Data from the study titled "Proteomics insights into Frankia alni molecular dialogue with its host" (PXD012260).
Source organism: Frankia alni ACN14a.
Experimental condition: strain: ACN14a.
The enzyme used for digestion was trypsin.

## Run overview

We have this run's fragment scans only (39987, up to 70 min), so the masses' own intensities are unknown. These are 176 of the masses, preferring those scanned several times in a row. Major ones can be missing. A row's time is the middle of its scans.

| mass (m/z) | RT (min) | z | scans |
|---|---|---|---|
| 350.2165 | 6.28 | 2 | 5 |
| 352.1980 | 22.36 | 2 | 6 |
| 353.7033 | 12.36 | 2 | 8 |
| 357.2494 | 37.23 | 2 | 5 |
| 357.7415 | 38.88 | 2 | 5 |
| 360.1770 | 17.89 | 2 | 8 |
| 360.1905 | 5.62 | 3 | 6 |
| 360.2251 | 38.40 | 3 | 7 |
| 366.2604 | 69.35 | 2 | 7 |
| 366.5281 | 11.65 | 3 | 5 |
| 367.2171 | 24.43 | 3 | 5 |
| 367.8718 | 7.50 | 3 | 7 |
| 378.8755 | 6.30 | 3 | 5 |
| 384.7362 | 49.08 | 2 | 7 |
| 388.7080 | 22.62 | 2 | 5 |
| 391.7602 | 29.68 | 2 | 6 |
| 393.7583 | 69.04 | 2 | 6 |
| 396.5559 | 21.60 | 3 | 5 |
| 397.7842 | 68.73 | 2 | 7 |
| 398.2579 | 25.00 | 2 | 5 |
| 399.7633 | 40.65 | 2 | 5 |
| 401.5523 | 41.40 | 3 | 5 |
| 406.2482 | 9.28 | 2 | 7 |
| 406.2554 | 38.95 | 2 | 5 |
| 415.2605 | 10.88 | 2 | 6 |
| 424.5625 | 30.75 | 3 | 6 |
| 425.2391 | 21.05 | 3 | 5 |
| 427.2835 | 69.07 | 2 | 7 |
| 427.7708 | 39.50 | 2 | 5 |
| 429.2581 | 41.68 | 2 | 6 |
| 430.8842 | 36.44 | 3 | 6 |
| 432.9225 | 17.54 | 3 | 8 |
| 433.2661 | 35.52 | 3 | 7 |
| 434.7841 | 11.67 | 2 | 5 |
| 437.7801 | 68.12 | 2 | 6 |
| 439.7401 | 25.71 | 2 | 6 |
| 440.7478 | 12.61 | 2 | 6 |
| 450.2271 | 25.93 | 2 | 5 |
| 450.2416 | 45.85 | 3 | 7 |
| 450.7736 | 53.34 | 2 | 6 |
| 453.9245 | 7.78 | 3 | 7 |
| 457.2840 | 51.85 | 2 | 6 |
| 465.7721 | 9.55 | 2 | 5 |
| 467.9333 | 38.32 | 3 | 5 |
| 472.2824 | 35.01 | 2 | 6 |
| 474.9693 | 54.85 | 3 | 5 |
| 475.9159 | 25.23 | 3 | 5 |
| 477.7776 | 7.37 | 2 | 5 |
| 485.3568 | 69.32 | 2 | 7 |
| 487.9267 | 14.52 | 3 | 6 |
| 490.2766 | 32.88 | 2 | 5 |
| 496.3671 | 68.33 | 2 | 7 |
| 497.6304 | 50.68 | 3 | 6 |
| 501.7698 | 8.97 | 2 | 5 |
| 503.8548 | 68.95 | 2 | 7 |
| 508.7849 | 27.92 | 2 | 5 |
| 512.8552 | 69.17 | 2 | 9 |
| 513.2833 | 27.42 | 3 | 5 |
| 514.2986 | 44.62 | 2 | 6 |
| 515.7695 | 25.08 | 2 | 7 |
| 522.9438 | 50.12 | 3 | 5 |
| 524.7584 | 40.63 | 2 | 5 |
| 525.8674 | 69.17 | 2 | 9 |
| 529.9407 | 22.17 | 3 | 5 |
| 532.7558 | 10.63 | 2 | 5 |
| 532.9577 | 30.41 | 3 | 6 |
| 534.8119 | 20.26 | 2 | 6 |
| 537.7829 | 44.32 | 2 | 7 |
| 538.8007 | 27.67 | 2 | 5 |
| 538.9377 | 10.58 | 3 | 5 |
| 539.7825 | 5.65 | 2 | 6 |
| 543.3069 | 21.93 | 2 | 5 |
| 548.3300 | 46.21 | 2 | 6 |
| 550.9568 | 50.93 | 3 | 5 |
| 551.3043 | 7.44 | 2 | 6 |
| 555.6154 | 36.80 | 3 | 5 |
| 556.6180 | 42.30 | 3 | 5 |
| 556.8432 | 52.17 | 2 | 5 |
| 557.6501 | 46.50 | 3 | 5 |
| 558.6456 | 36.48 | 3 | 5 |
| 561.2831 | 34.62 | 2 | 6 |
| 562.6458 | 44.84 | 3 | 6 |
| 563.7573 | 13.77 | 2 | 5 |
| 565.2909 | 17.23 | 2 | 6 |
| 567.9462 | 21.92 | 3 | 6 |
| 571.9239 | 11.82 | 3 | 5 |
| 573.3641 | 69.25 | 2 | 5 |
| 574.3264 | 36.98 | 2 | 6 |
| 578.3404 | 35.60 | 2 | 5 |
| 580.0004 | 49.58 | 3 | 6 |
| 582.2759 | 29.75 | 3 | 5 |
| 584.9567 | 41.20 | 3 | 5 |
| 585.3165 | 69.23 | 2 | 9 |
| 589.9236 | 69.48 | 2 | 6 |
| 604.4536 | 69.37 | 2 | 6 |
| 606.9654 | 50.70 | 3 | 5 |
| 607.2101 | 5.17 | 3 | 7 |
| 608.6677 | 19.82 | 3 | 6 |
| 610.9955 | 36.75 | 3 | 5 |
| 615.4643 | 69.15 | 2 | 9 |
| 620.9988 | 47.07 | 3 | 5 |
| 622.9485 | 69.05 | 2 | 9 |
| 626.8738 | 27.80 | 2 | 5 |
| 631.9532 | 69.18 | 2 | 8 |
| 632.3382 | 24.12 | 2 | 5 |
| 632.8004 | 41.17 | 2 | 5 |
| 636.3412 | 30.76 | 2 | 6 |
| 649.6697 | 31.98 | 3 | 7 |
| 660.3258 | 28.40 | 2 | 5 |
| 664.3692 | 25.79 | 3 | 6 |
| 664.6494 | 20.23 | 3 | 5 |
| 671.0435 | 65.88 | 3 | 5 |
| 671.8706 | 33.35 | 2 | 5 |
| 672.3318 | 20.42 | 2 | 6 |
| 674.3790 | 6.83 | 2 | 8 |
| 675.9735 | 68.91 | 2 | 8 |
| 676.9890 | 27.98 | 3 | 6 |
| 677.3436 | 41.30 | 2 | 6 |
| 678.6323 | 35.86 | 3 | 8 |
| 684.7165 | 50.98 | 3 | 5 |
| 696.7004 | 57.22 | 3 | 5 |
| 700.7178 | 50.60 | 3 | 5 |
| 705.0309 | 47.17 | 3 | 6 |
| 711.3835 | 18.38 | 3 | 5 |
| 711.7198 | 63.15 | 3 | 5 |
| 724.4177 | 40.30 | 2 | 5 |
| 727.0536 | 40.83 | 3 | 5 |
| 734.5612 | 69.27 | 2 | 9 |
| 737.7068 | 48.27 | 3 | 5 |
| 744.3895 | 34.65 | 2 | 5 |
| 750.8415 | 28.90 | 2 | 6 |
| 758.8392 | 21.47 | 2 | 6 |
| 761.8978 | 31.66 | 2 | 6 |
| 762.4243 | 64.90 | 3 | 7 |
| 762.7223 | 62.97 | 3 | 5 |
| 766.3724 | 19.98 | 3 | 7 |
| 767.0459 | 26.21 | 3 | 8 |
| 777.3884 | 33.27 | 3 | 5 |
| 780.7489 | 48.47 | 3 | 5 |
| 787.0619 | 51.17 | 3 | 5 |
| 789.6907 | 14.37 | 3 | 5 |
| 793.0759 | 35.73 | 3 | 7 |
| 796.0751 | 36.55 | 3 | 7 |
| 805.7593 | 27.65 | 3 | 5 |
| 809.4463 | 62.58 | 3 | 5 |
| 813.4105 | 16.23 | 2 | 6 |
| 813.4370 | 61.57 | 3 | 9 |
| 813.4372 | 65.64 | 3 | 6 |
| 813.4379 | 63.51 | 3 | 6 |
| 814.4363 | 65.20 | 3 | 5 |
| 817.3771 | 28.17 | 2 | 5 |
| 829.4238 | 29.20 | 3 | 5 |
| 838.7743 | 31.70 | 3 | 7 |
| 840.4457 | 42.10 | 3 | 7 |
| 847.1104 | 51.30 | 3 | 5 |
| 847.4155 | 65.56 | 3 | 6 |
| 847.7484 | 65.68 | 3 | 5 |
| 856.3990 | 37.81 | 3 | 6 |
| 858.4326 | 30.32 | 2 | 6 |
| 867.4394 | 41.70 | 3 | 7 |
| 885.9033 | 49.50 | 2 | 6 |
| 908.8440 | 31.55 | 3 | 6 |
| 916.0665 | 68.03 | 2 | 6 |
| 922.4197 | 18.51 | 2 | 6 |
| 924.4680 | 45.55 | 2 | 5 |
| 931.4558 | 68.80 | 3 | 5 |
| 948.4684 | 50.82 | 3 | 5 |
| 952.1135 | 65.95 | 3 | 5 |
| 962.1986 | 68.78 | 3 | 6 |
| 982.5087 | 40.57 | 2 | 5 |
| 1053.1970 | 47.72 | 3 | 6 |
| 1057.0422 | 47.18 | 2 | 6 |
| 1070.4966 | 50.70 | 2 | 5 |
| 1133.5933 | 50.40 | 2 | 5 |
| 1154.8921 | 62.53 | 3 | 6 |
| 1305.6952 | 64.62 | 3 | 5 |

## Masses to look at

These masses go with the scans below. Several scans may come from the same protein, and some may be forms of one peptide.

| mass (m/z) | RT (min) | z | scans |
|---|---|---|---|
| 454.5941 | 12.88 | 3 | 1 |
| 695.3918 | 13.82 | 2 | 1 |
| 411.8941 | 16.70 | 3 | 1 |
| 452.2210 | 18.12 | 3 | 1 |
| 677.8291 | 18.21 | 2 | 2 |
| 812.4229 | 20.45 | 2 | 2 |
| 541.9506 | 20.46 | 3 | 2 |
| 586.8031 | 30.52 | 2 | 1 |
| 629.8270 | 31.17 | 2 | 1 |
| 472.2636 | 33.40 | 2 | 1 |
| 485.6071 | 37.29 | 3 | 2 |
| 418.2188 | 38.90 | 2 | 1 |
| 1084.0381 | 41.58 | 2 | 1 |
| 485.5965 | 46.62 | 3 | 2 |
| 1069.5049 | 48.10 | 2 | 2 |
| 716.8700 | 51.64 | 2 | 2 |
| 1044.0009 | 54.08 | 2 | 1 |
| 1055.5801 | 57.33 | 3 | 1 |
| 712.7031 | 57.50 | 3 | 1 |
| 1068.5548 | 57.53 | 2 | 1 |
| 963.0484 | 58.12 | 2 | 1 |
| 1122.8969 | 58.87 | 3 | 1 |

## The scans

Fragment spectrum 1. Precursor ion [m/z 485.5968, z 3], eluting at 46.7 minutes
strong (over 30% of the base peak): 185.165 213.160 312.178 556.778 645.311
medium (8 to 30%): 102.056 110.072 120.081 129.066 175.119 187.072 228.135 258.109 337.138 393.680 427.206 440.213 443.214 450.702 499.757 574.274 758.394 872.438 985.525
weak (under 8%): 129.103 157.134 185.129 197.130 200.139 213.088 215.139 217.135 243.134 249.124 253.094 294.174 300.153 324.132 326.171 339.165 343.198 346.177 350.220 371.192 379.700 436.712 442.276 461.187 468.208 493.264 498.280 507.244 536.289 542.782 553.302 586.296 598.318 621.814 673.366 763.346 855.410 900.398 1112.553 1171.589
Call: VLAGELNLAFDHR (99%)
Annotation: 185.165 a2; 312.178 y2; 645.311 y5; 213.160 b2; 258.109 internal AGE; 872.438 y7; 574.274 y4; 758.394 y6; 175.119 y1; 110.072 immonium H; 120.081 immonium F; 228.135 internal LN; 129.066 internal AG; 187.072 internal GE; 427.206 y3; 985.525 y8; 102.056 immonium E; 621.814 y11^2; 185.129 internal LA; 157.134 internal LA-CO; 371.192 y6-NH3^2; 243.134 internal EL; 586.296 y10^2; 493.264 y8^2; 855.410 y7-NH3; 215.139 internal EL-CO; 253.094 internal DH; 200.139 internal LN-CO; 379.700 y6^2; 1171.589 y10

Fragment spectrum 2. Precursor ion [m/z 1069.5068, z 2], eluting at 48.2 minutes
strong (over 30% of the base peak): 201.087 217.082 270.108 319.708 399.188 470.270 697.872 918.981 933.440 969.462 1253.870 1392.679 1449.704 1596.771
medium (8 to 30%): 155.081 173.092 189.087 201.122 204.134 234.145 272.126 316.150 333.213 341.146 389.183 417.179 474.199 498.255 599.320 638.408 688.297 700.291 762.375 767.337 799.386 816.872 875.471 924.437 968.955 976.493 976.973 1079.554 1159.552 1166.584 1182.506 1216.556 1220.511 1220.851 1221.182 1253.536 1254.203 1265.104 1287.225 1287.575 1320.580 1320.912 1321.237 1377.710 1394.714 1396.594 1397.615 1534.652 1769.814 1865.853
Call: none found

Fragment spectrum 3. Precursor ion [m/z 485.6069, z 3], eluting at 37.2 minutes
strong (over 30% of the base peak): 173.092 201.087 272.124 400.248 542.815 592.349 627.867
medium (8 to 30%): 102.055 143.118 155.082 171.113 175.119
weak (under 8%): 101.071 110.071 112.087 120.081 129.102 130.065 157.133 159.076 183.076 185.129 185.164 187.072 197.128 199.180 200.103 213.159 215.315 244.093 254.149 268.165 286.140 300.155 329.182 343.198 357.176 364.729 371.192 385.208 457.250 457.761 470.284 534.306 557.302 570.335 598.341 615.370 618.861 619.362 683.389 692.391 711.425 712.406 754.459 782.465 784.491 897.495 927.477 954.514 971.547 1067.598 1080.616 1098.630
Call: AEAVLGDALQGVRR (99%)
Annotation: 627.867 y12^2; 542.815 y10^2; 201.087 b2; 173.092 a2; 400.248 y7^2; 592.349 y11^2; 272.124 b3; 143.118 internal AV-CO; 175.119 y1; 102.055 immonium E; 171.113 internal AV; 159.076 internal DA-CO; 598.341 y5-NH3; 954.514 y9-NH3; 470.284 y4-NH3; 457.761 y8^2; 185.129 internal AL; 692.391 y13^2; 343.198 a4; 371.192 b4; 185.164 internal VL-CO; 244.093 internal GDA; 157.133 internal AL-CO; 534.306 y10-NH3^2; 711.425 y6-NH3; 357.176 internal LGDA; 683.389 y13-H2O^2; 286.140 internal LGD; 112.087 immonium R-NH3; 187.072 internal DA; 1067.598 y10-NH3; 782.465 y7-NH3; 619.362 y12-H2O^2 13C; 364.729 y6^2; 300.155 internal EAV; 971.547 y9; 101.071 immonium Q; 897.495 y8-NH3; 615.370 y5; 213.159 internal VL; 385.208 internal VLGD; 183.076 b2-H2O; 618.861 y12-H2O^2

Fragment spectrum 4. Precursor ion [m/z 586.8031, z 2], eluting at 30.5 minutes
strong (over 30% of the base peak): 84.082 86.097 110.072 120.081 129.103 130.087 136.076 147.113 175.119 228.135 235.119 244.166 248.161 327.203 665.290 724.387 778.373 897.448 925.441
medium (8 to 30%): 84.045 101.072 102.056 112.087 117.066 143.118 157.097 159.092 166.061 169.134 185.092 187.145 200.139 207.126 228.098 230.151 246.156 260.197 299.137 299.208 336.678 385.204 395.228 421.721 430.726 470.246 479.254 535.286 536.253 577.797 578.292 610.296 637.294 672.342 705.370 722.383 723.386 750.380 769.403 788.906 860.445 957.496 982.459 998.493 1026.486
Call: RESYELFTK (99%)
Annotation: 129.103 y1-H2O; 120.081 immonium F; 147.113 y1; 778.373 b6; 665.290 b5; 86.097 immonium L/I; 248.161 y2; 925.441 b7; 84.082 immonium K-NH3; 130.087 y1-NH3; 897.448 a7; 136.076 immonium Y; 230.151 y2-H2O; 578.292 precursor-NH3^2; 750.380 a6; 1026.486 b8; 577.797 precursor-H2O^2; 998.493 y8-H2O; 395.228 y3; 84.045 immonium E-H2O; 102.056 immonium E; 637.294 a5; 112.087 immonium R-NH3

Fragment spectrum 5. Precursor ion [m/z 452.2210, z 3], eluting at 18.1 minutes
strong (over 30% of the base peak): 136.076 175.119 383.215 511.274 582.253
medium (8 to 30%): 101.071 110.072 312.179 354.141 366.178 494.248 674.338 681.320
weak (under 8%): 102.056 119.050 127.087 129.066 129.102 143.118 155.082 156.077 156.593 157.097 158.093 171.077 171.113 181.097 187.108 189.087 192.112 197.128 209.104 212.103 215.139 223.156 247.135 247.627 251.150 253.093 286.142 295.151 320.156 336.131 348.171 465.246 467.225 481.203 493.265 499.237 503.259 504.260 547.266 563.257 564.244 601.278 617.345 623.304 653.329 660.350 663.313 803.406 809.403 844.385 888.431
Call: TDHLDVYQAHR (99%)
Annotation: 136.076 immonium Y; 383.215 y3; 175.119 y1; 511.274 y4; 582.253 b5; 110.072 immonium H; 494.248 y4-NH3; 681.320 b6; 312.179 y2; 101.071 immonium Q; 354.141 b3; 366.178 internal DHL; 674.338 y5; 564.244 b5-H2O; 653.329 a6; 247.627 y4-NH3^2; 251.150 internal HL; 663.313 b6-H2O; 465.246 internal HLDV; 156.593 y2^2; 493.265 y4-H2O; 888.431 y7; 467.225 b4; 209.104 internal AH; 192.112 y3^2; 481.203 internal DHLD; 336.131 b3-H2O; 253.093 internal DH; 844.385 b7; 158.093 y1-NH3; 223.156 internal HL-CO; 295.151 y2-NH3; 189.087 a2

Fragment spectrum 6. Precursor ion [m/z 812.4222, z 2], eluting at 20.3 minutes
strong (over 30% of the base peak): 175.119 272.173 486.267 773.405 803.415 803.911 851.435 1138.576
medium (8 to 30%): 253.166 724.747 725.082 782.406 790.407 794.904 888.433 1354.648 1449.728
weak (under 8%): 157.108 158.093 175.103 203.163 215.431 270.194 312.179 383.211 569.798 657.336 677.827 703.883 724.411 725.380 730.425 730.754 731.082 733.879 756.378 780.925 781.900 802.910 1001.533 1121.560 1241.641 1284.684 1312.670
Against scan 5, this peptide measures about 269.19 Da heavier. The peaks in common include scan 5's y1, y2, y3 and y7. Moved by the same mass: scan 5's b5 to 851.435 (b7 here).
Call: LRTDHLDVYQAHR (99%)
Annotation: 803.911 precursor-NH3^2; 486.267 b4; 1138.576 y9; 175.119 y1; 773.405 y6; 851.435 b7; 803.415 precursor-H2O^2; 1449.728 b12; 253.166 b2-NH3; 1354.648 y11; 888.433 y7; 756.378 y6-NH3; 1312.670 b11; 1001.533 y8; 312.179 y2; 677.827 y11^2; 270.194 b2; 1121.560 y9-NH3; 1241.641 b10; 157.108 y1-H2O; 383.211 y3; 569.798 y9^2; 158.093 y1-NH3

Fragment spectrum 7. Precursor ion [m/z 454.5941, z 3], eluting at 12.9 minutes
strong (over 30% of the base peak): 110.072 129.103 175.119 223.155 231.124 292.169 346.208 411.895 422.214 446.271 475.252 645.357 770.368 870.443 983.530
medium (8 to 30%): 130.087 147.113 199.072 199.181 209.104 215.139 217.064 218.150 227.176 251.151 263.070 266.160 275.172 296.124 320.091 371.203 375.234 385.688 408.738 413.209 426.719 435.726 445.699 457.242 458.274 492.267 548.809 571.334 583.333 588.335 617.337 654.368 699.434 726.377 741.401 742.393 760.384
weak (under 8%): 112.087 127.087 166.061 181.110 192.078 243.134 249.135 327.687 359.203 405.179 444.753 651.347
Call: KHIIESAHASLR (99%)
Annotation: 110.072 immonium H; 446.271 y4; 411.895 y11^3; 292.169 y5^2; 870.443 y8; 983.530 y9; 175.119 y1; 492.267 y9^2; 741.401 y7; 583.333 y5; 375.234 y3; 548.809 y10^2; 371.203 y7^2; 617.337 y11^2; 435.726 y8^2; 266.160 b2; 654.368 y6; 426.719 y8-H2O^2; 249.135 b2-NH3; 327.687 y6^2; 112.087 immonium R-NH3
Likely also present: M(+15.99)DGIEAGAK (2+), giving 147.113 y1; 218.150 y2; 263.070 b2; 275.172 y3; 320.091 b3; 346.208 y4; 475.252 y5; 588.335 y6; 645.357 y7; 760.384 y8

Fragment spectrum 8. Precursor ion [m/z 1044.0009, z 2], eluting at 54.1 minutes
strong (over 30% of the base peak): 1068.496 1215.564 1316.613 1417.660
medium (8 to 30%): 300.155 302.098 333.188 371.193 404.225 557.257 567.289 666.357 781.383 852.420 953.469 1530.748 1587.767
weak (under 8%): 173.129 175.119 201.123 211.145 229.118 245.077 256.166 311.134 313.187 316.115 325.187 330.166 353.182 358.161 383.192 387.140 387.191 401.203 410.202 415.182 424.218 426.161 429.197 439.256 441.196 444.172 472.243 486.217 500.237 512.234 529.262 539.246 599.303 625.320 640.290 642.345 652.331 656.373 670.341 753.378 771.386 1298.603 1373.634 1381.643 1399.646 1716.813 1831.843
Call: AALDEGITTFDTADVYAGTR (99%)
Annotation: 1417.660 y13; 1316.613 y12; 1215.564 y11; 1068.496 y10; 953.469 y9; 666.357 y6; 1587.767 y15; 567.289 y5; 557.257 b6; 302.098 internal DEG; 1530.748 y14; 371.193 b4; 404.225 y4; 781.383 y7; 852.420 y8; 333.188 y3; 300.155 internal ALD; 539.246 b6-H2O; 642.345 a7; 415.182 internal LDEG; 229.118 internal LD; 175.119 y1; 1716.813 y16; 670.341 b7; 245.077 internal DE; 1399.646 y13-H2O; 353.182 b4-H2O; 1831.843 y17; 529.262 a6; 256.166 b3; 358.161 internal LDE; 401.203 internal EGIT; 652.331 b7-H2O; 201.123 internal LD-CO; 1298.603 y12-H2O; 771.386 b8; 500.237 b5; 753.378 b8-H2O; 472.243 a5; 429.197 internal ALDE

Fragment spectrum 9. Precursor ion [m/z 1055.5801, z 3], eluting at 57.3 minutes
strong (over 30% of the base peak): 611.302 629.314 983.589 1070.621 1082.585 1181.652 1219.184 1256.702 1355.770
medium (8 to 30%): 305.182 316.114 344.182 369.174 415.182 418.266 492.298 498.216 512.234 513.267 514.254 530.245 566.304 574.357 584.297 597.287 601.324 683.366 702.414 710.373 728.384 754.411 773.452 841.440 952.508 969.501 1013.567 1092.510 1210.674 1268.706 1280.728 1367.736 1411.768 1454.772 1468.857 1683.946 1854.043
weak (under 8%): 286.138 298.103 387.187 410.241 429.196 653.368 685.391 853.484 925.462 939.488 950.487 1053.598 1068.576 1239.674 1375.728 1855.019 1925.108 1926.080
Call: TIEADVVPASEKAGISQIVWSPIAQGVLTGK (99%)
Annotation: 983.589 y10; 1256.702 y12; 1070.621 y11; 1219.184 y24^2; 1355.770 y13; 611.302 b6-H2O; 629.314 b6; 530.245 b5; 773.452 y8; 574.357 y6; 512.234 b5-H2O; 710.373 b7-H2O; 418.266 y4; 344.182 b3; 316.114 internal EAD; 728.384 b7; 1683.946 y16; 305.182 y3; 1268.706 y25^2; 513.267 internal PASEK; 1468.857 y14; 702.414 y7; 415.182 internal EADV; 1210.674 y24-NH3^2; 492.298 y10^2; 601.324 a6; 1854.043 y18; 685.391 y7-NH3; 298.103 internal EAD-H2O; 286.138 internal ADV; 410.241 internal PIAQ; 429.196 internal IEAD; 1239.674 y12-NH3; 1053.598 y11-NH3

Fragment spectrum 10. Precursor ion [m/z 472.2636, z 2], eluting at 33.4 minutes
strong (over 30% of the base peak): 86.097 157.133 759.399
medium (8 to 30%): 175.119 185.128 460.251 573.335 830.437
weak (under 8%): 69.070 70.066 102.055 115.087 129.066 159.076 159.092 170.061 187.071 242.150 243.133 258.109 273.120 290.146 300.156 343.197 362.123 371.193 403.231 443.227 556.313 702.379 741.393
Call: IAGELGLDR (99%)
Annotation: 86.097 immonium L/I; 759.399 y7; 157.133 a2; 185.128 b2; 830.437 y8; 573.335 y5; 460.251 y4; 175.119 y1; 242.150 b3; 258.109 internal AGE; 702.379 y6; 371.193 b4; 187.071 internal GE; 343.197 a4; 290.146 y2; 129.066 internal AG; 273.120 y2-NH3; 300.156 internal GEL; 443.227 y4-NH3; 403.231 y3; 159.076 internal GE-CO; 556.313 y5-NH3; 243.133 internal EL; 741.393 y7-H2O; 102.055 immonium E

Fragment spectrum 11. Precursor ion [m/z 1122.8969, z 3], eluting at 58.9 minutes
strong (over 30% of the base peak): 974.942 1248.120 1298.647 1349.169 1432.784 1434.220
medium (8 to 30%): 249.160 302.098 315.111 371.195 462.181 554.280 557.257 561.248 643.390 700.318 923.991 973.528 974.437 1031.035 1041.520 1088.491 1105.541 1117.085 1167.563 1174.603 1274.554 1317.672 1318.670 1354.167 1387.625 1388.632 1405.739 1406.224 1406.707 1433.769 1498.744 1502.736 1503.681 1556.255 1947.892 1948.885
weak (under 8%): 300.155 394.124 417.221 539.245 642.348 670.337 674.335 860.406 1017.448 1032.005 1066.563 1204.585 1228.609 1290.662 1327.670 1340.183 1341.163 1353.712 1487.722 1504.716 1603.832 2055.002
Relative to scan 8, this peptide measures about 1279.68 Da heavier. Recurring here: that scan's b4, b6 and b7.
Call: AALDEGITTFDTADVYAGTRAEAVLGDALQGVR (90%)
Annotation: 1349.169 y26^2; 1298.647 y25^2; 1248.120 y24^2; 1434.220 y28^2; 1174.603 y23^2; 1117.085 y22^2; 973.528 y19^2; 643.390 y6; 1354.167 b27-NH3^2; 557.257 b6; 1405.739 y27^2; 371.195 b4; 1031.035 y20^2; 923.991 y18^2; 1556.255 y30^2; 1498.744 y29^2; 302.098 internal DEG; 1066.563 y21^2; 670.337 b7; 642.348 a7; 1340.183 y26-H2O^2; 539.245 b6-H2O; 1603.832 y31-H2O^2; 300.155 internal ALD

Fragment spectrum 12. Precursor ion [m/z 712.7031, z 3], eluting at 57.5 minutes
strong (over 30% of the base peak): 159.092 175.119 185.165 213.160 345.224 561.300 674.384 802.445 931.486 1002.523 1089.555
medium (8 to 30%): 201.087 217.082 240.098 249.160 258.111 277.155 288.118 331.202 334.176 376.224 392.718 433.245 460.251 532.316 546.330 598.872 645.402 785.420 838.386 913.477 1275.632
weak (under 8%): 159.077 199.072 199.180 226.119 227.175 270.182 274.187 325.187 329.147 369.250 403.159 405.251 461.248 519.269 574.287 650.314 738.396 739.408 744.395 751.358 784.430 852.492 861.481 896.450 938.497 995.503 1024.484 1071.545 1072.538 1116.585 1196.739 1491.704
Call: VLYIGVSEWSAEQITDAVR (99%)
Annotation: 561.300 y5; 674.384 y6; 802.445 y7; 213.160 b2; 185.165 a2; 345.224 y3; 1089.555 y10; 159.092 immonium W; 931.486 y8; 175.119 y1; 1002.523 y9; 376.224 b3; 460.251 y4; 249.160 internal LY-CO; 785.420 y7-NH3; 277.155 internal LY; 1275.632 y11; 240.098 internal EQ-H2O; 645.402 b6; 546.330 b5; 433.245 internal YIGV; 217.082 internal SE; 334.176 internal YIG; 258.111 internal EQ; 288.118 internal SAE; 913.477 y8-H2O; 392.718 y7-H2O^2; 201.087 internal AE; 1491.704 y13; 784.430 y7-H2O; 403.159 internal SEW; 274.187 y2; 159.077 internal SA; 1072.538 y10-NH3; 270.182 internal IGV; 329.147 internal AEQ; 1071.545 y10-H2O; 199.072 internal SE-H2O; 861.481 b8

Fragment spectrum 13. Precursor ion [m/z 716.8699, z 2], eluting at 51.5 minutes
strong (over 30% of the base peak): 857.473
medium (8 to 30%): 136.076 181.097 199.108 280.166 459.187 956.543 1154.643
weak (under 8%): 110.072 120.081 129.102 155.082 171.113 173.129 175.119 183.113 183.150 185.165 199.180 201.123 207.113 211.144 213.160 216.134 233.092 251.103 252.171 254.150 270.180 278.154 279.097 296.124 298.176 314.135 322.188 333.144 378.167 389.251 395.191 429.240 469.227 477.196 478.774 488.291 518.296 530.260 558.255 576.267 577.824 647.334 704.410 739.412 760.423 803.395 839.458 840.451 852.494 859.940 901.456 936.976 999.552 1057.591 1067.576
Call: YDPTVPLEETLR (99%)
Annotation: 857.473 y7; 181.097 internal PT-H2O; 280.166 internal PTV-H2O; 199.108 internal PT; 956.543 y8; 1154.643 y10; 459.187 b4-H2O; 136.076 immonium Y; 429.240 y7^2; 1057.591 y9; 171.113 internal PT-CO; 298.176 internal PTV; 175.119 y1; 558.255 b5-H2O; 577.824 y10^2; 251.103 a2; 279.097 b2; 296.124 internal DPT-H2O; 576.267 b5; 518.296 y4; 760.423 y6; 478.774 y8^2; 840.451 y7-NH3; 647.334 y5; 389.251 y3; 314.135 internal DPT; 211.144 internal PL; 477.196 b4; 201.123 internal TV; 173.129 internal TV-CO; 183.150 internal PL-CO; 183.113 internal TV-H2O; 839.458 y7-H2O; 469.227 internal PLEE

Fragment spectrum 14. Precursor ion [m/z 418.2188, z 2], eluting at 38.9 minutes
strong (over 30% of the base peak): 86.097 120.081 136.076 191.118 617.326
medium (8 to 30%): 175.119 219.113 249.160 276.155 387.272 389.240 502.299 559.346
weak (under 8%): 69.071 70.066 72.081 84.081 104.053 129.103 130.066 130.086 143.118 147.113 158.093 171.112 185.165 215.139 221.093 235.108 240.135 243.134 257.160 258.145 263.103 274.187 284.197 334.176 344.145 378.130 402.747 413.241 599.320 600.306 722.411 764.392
Call: AFDDLVR (99%)
Annotation: 120.081 immonium F; 191.118 a2; 86.097 immonium L/I; 617.326 y5; 502.299 y4; 387.272 y3; 175.119 y1; 219.113 b2; 344.145 internal DDL; 263.103 internal FD; 274.187 y2; 72.081 immonium V; 257.160 y2-NH3; 235.108 internal FD-CO; 158.093 y1-NH3; 599.320 y5-H2O; 378.130 internal FDD; 764.392 y6
Likely also present: IYGILEK (2+), giving 147.113 y1; 276.155 y2; 334.176 b3; 389.240 y3; 559.346 y5; 722.411 y6

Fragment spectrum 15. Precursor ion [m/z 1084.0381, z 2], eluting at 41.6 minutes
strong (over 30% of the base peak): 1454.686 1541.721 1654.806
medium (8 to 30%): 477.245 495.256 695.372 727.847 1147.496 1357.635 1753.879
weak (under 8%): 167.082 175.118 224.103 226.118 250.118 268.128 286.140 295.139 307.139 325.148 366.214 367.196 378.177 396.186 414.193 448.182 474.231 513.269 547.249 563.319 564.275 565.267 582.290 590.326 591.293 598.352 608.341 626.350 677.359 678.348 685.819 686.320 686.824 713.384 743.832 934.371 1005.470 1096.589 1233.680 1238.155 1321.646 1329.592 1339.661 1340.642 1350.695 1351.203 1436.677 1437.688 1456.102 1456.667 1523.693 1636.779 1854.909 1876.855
Call: AGPSTVLSPPIGRPNEAGSSSAD (90%)
Annotation: 1454.686 y15; 1541.721 y16; 1654.806 y17; 495.256 b6-H2O; 1357.635 y14; 695.372 b8-H2O; 727.847 y15^2; 1147.496 y12; 1753.879 y18; 713.384 b8; 608.341 b7-H2O; 1437.688 y15-H2O 13C; 1436.677 y15-H2O; 513.269 b6; 396.186 b5-H2O; 1523.693 y16-H2O; 295.139 b4-H2O; 1233.680 b13; 268.128 internal PST-H2O; 1636.779 y17-H2O; 226.118 b3; 626.350 b7; 1854.909 y19; 934.371 y10; 598.352 a7; 414.193 b5; 286.140 internal PST

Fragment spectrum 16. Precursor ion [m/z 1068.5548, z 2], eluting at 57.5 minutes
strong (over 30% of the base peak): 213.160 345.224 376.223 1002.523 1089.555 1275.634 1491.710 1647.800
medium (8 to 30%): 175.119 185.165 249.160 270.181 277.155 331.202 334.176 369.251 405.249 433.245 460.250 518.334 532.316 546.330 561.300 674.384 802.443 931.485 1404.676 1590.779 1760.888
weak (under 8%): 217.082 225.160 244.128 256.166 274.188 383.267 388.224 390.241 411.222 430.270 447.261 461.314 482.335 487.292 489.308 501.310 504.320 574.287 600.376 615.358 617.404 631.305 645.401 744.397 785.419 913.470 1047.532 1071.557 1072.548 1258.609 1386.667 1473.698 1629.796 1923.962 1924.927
Same neutral mass as scan 12, at another charge and at about the same time. The peaks in common include scan 12's y5, y6, y7, y8, y9, y10, y11 and y13.
Call: VLYIGVSEWSAEQITDAVR (99%)
Annotation: 1491.710 y13; 1089.555 y10; 1647.800 y15; 1275.634 y11; 376.223 b3; 213.160 b2; 345.224 y3; 1002.523 y9; 1404.676 y12; 931.485 y8; 175.119 y1; 561.300 y5; 249.160 internal LY-CO; 802.443 y7; 433.245 internal YIGV; 185.165 a2; 1590.779 y14; 277.155 internal LY; 546.330 b5; 334.176 internal YIG; 674.384 y6; 460.250 y4; 1760.888 y16; 270.181 internal IGV; 518.334 a5; 645.401 b6; 1473.698 y13-H2O; 447.261 internal LYIG; 785.419 y7-NH3; 461.314 a4; 274.188 y2; 1629.796 y15-H2O; 617.404 a6; 1923.962 y17; 489.308 b4; 1386.667 y12-H2O; 1258.609 y11-NH3; 390.241 internal LYI; 217.082 internal SE; 913.470 y8-H2O; 244.128 internal GVS

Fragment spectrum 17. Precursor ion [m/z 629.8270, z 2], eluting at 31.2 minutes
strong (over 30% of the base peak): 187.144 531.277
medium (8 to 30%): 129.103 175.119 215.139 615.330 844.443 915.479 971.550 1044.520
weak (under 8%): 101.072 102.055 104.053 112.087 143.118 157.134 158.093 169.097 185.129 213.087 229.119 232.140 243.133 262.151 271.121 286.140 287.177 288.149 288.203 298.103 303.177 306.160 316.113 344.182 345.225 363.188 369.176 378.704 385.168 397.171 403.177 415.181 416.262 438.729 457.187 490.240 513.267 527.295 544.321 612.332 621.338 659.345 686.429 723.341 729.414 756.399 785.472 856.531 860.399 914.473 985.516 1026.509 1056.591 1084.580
Call: TIEADVVPASEK (99%)
Annotation: 187.144 a2; 531.277 y5; 215.139 b2; 1044.520 y10; 915.479 y9; 129.103 y1-H2O; 844.443 y8; 344.182 b3; 729.414 y7; 363.188 y3; 415.181 internal EADV; 102.055 immonium E; 316.113 internal EAD; 286.140 internal ADV; 513.267 y5-H2O; 1026.509 y10-H2O; 612.332 y6-H2O; 243.133 internal IE; 298.103 internal EAD-H2O; 169.097 internal PA

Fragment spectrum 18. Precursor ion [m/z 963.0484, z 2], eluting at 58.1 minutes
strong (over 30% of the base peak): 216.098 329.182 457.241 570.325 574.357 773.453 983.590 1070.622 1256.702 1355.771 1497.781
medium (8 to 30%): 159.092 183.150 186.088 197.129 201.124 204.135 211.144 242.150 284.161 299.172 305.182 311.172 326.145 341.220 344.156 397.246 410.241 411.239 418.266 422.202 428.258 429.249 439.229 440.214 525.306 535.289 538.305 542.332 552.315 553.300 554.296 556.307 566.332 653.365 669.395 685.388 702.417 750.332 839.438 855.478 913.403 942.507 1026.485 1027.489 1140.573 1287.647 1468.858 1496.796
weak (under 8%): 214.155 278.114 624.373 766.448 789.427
Against scan 9, the neutral mass is about 1239.64 Da lighter. The peaks in common include that scan's y6, y7, y8, y10, y11, y12, y13 and y14.
Call: AGISQIVWSPIAQGVLTGK (99%)
Annotation: 983.590 y10; 1256.702 y12; 1070.622 y11; 1355.771 y13; 329.182 b4; 216.098 internal SQ; 574.357 y6; 457.241 b5; 773.453 y8; 570.325 b6; 186.088 internal QG; 242.150 b3; 418.266 y4; 439.229 b5-H2O; 305.182 y3; 311.172 b4-H2O; 553.300 b6-NH3; 542.332 a6; 410.241 internal PIAQ; 1468.858 y14; 440.214 b5-NH3; 702.417 y7; 669.395 b7; 685.388 y7-NH3; 566.332 internal PIAQGV; 204.135 y2; 552.315 b6-H2O; 429.249 a5; 341.220 internal QIV; 183.150 internal PI-CO; 211.144 internal PI; 942.507 b9; 855.478 b8; 201.124 internal IS; 159.092 immonium W; 214.155 a3

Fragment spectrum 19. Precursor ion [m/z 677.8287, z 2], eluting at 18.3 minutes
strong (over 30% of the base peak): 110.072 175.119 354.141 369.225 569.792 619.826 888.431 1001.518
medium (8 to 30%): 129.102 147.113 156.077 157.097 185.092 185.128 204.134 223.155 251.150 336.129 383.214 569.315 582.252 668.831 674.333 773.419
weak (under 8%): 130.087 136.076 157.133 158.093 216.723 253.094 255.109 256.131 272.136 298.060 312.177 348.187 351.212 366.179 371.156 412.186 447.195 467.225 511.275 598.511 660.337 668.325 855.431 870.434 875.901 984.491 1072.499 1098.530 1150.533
Same neutral mass as scan 5, at another charge and at about the same time. Recurring here: that scan's b4, b5, y1, y2, y3, y4, y5 and y7.
Call: TDHLDVYQAHR (99%)
Annotation: 888.431 y7; 175.119 y1; 354.141 b3; 110.072 immonium H; 1001.518 y8; 569.792 y9^2; 674.333 y5; 223.155 internal HL-CO; 668.831 precursor-H2O^2; 336.129 b3-H2O; 251.150 internal HL; 582.252 b5; 383.214 y3; 984.491 y8-NH3; 312.177 y2; 467.225 b4; 253.094 internal DH; 511.275 y4; 366.179 internal DHL; 158.093 y1-NH3; 136.076 immonium Y

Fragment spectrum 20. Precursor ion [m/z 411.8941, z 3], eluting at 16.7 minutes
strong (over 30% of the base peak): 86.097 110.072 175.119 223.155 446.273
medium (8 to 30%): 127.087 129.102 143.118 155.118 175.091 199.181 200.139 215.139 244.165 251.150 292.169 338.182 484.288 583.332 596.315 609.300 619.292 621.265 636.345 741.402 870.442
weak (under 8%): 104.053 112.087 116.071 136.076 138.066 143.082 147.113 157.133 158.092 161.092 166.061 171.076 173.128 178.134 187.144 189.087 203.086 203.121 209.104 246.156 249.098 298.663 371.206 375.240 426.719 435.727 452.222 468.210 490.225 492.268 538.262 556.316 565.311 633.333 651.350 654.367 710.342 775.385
Relative to scan 7, this peptide measures about 128.10 Da lighter. Shared peaks include scan 7's y5, y5^2, y6, y7, y7^2, y8, y8^2 and y9^2.
Call: HIIESAHASLR (99%)
Annotation: 110.072 immonium H; 86.097 immonium L/I; 446.273 y4; 223.155 a2; 175.119 y1; 292.169 y5^2; 251.150 b2; 870.442 y8; 583.332 y5; 741.402 y7; 371.206 y7^2; 375.240 y3; 492.268 y9^2; 565.311 y5-H2O; 158.092 y1-NH3; 426.719 y8-H2O^2; 112.087 immonium R-NH3; 633.333 b6-H2O; 435.727 y8^2; 209.104 internal AH; 651.350 b6; 654.367 y6

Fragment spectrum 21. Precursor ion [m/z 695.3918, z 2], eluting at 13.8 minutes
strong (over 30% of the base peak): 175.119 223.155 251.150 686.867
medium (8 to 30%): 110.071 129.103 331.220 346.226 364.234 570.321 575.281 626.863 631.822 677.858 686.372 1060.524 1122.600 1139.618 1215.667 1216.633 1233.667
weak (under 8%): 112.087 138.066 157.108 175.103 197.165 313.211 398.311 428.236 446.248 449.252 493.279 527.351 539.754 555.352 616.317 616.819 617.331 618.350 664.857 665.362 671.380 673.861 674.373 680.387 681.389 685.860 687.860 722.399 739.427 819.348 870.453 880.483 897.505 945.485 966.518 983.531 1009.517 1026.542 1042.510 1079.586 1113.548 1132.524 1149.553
Relative to scan 20, the neutral mass is about 156.11 Da heavier. Recurring here: scan 20's b2 and y1. Moved by the same mass, divided by the ion's charge: that scan's y5 to 739.427 (y6 here), y7 to 897.505 (y8 here), y7^2 to 449.252 (y8^2 here), y8 to 1026.542 (y9 here), y9^2 to 570.321 (y10^2 here).
Call: HIIESAHASLRR (99%)
Annotation: 686.867 precursor-NH3^2; 175.119 y1; 223.155 a2; 251.150 b2; 686.372 precursor-H2O^2; 331.220 y2; 110.071 immonium H; 1122.600 y10-NH3; 1139.618 y10; 570.321 y10^2; 1215.667 b11; 346.226 b3-H2O; 626.863 y11^2; 364.234 b3; 157.108 y1-H2O; 1009.517 y9-NH3; 897.505 y8; 1026.542 y9; 112.087 immonium R-NH3; 449.252 y8^2; 493.279 b4; 313.211 y2-H2O; 722.399 y6-NH3; 880.483 y8-NH3; 739.427 y6; 618.350 y11-NH3^2
Likely also present: KIAIETSSDDRR (2+), giving 446.248 y3; 555.352 b5; 945.485 b9; 1149.553 y10

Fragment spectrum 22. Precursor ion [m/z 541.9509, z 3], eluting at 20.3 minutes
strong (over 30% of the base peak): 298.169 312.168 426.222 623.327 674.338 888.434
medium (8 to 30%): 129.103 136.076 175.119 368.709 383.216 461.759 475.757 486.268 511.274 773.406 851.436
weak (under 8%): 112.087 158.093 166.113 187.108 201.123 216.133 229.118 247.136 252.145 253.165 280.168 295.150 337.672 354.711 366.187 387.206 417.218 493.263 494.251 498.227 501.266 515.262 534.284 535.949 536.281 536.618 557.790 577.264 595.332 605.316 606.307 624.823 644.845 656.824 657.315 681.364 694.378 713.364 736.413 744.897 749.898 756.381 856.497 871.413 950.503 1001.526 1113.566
The same neutral mass as scan 6, in a different charge state and at about the same time. The peaks in common include that scan's b4, b7, y1, y3, y6, y7 and y8.
Call: LRTDHLDVYQAHR (99%)
Annotation: 426.222 b7^2; 623.327 b5; 674.338 y5; 888.434 y7; 312.168 b5^2; 175.119 y1; 511.274 y4; 486.268 b4; 773.406 y6; 383.216 y3; 851.436 b7; 475.757 b8^2; 136.076 immonium Y; 368.709 b6^2; 417.218 b7-H2O^2; 657.315 y5-NH3; 1001.526 y8; 871.413 y7-NH3; 337.672 y5^2; 494.251 y4-NH3; 229.118 internal LD; 366.187 y3-NH3; 253.165 b2-NH3; 605.316 b5-H2O; 535.949 precursor-H2O^3; 295.150 y2-NH3; 756.381 y6-NH3; 950.503 b8; 493.263 y4-H2O; 736.413 b6; 595.332 a5; 387.206 y6^2; 606.307 b5-NH3; 158.093 y1-NH3; 201.123 internal LD-CO; 112.087 immonium R-NH3; 501.266 y8^2; 1113.566 b9

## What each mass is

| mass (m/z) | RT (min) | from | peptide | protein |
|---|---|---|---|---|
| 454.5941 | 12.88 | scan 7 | KHIIESAHASLR | Potassium channel beta chain (Q0RFH3) |
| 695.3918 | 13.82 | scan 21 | HIIESAHASLRR | Potassium channel beta chain (Q0RFH3) |
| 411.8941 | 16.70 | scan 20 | HIIESAHASLR | Potassium channel beta chain (Q0RFH3) |
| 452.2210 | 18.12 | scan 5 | TDHLDVYQAHR | Potassium channel beta chain (Q0RFH3) |
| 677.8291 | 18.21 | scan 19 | TDHLDVYQAHR | Potassium channel beta chain (Q0RFH3) |
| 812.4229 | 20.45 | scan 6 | LRTDHLDVYQAHR | Potassium channel beta chain (Q0RFH3) |
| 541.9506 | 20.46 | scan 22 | LRTDHLDVYQAHR | Potassium channel beta chain (Q0RFH3) |
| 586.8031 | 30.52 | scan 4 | RESYELFTK | Potassium channel beta chain (Q0RFH3) |
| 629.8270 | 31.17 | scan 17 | TIEADVVPASEK | Potassium channel beta chain (Q0RFH3) |
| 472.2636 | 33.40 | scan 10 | IAGELGLDR | Potassium channel beta chain (Q0RFH3) |
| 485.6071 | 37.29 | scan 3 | AEAVLGDALQGVRR | Potassium channel beta chain (Q0RFH3) |
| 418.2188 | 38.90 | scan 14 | AFDDLVR | Potassium channel beta chain (Q0RFH3) |
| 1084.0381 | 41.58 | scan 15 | AGPSTVLSPPIGRPNEAGSSSAD | DNA hydrolase (Q0RIW0) |
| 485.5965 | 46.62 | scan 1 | VLAGELNLAFDHR | DNA hydrolase (Q0RIW0) |
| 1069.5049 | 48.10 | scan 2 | unassigned | - |
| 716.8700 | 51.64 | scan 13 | YDPTVPLEETLR | Potassium channel beta chain (Q0RFH3) |
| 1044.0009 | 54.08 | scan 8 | AALDEGITTFDTADVYAGTR | Potassium channel beta chain (Q0RFH3) |
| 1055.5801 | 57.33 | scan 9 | TIEADVVPASEKAGISQIVWSPIAQGVLTGK | Potassium channel beta chain (Q0RFH3) |
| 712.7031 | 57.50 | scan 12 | VLYIGVSEWSAEQITDAVR | Potassium channel beta chain (Q0RFH3) |
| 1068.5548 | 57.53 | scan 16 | VLYIGVSEWSAEQITDAVR | Potassium channel beta chain (Q0RFH3) |
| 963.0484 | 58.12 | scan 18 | AGISQIVWSPIAQGVLTGK | Potassium channel beta chain (Q0RFH3) |
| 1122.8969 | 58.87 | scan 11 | AALDEGITTFDTADVYAGTRAEAVLGDALQGVR | Potassium channel beta chain (Q0RFH3) |

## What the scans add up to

- Scans 1 and 15: 2 peptides of DNA hydrolase (FRAAL3912, Q0RIW0). These scans cover residues 127-139 and 220-242 of its 242 residues.
- Scans 3, 4, 5, 6, 7, 8, 9, 10, 11, 12, 13, 14, 16, 17, 18, 19, 20, 21 and 22: 16 peptides of Potassium channel beta chain (FRAAL5130, Q0RFH3). These scans cover residues 39-80, 97-141, 145-172 and 186-216 of its 321 residues.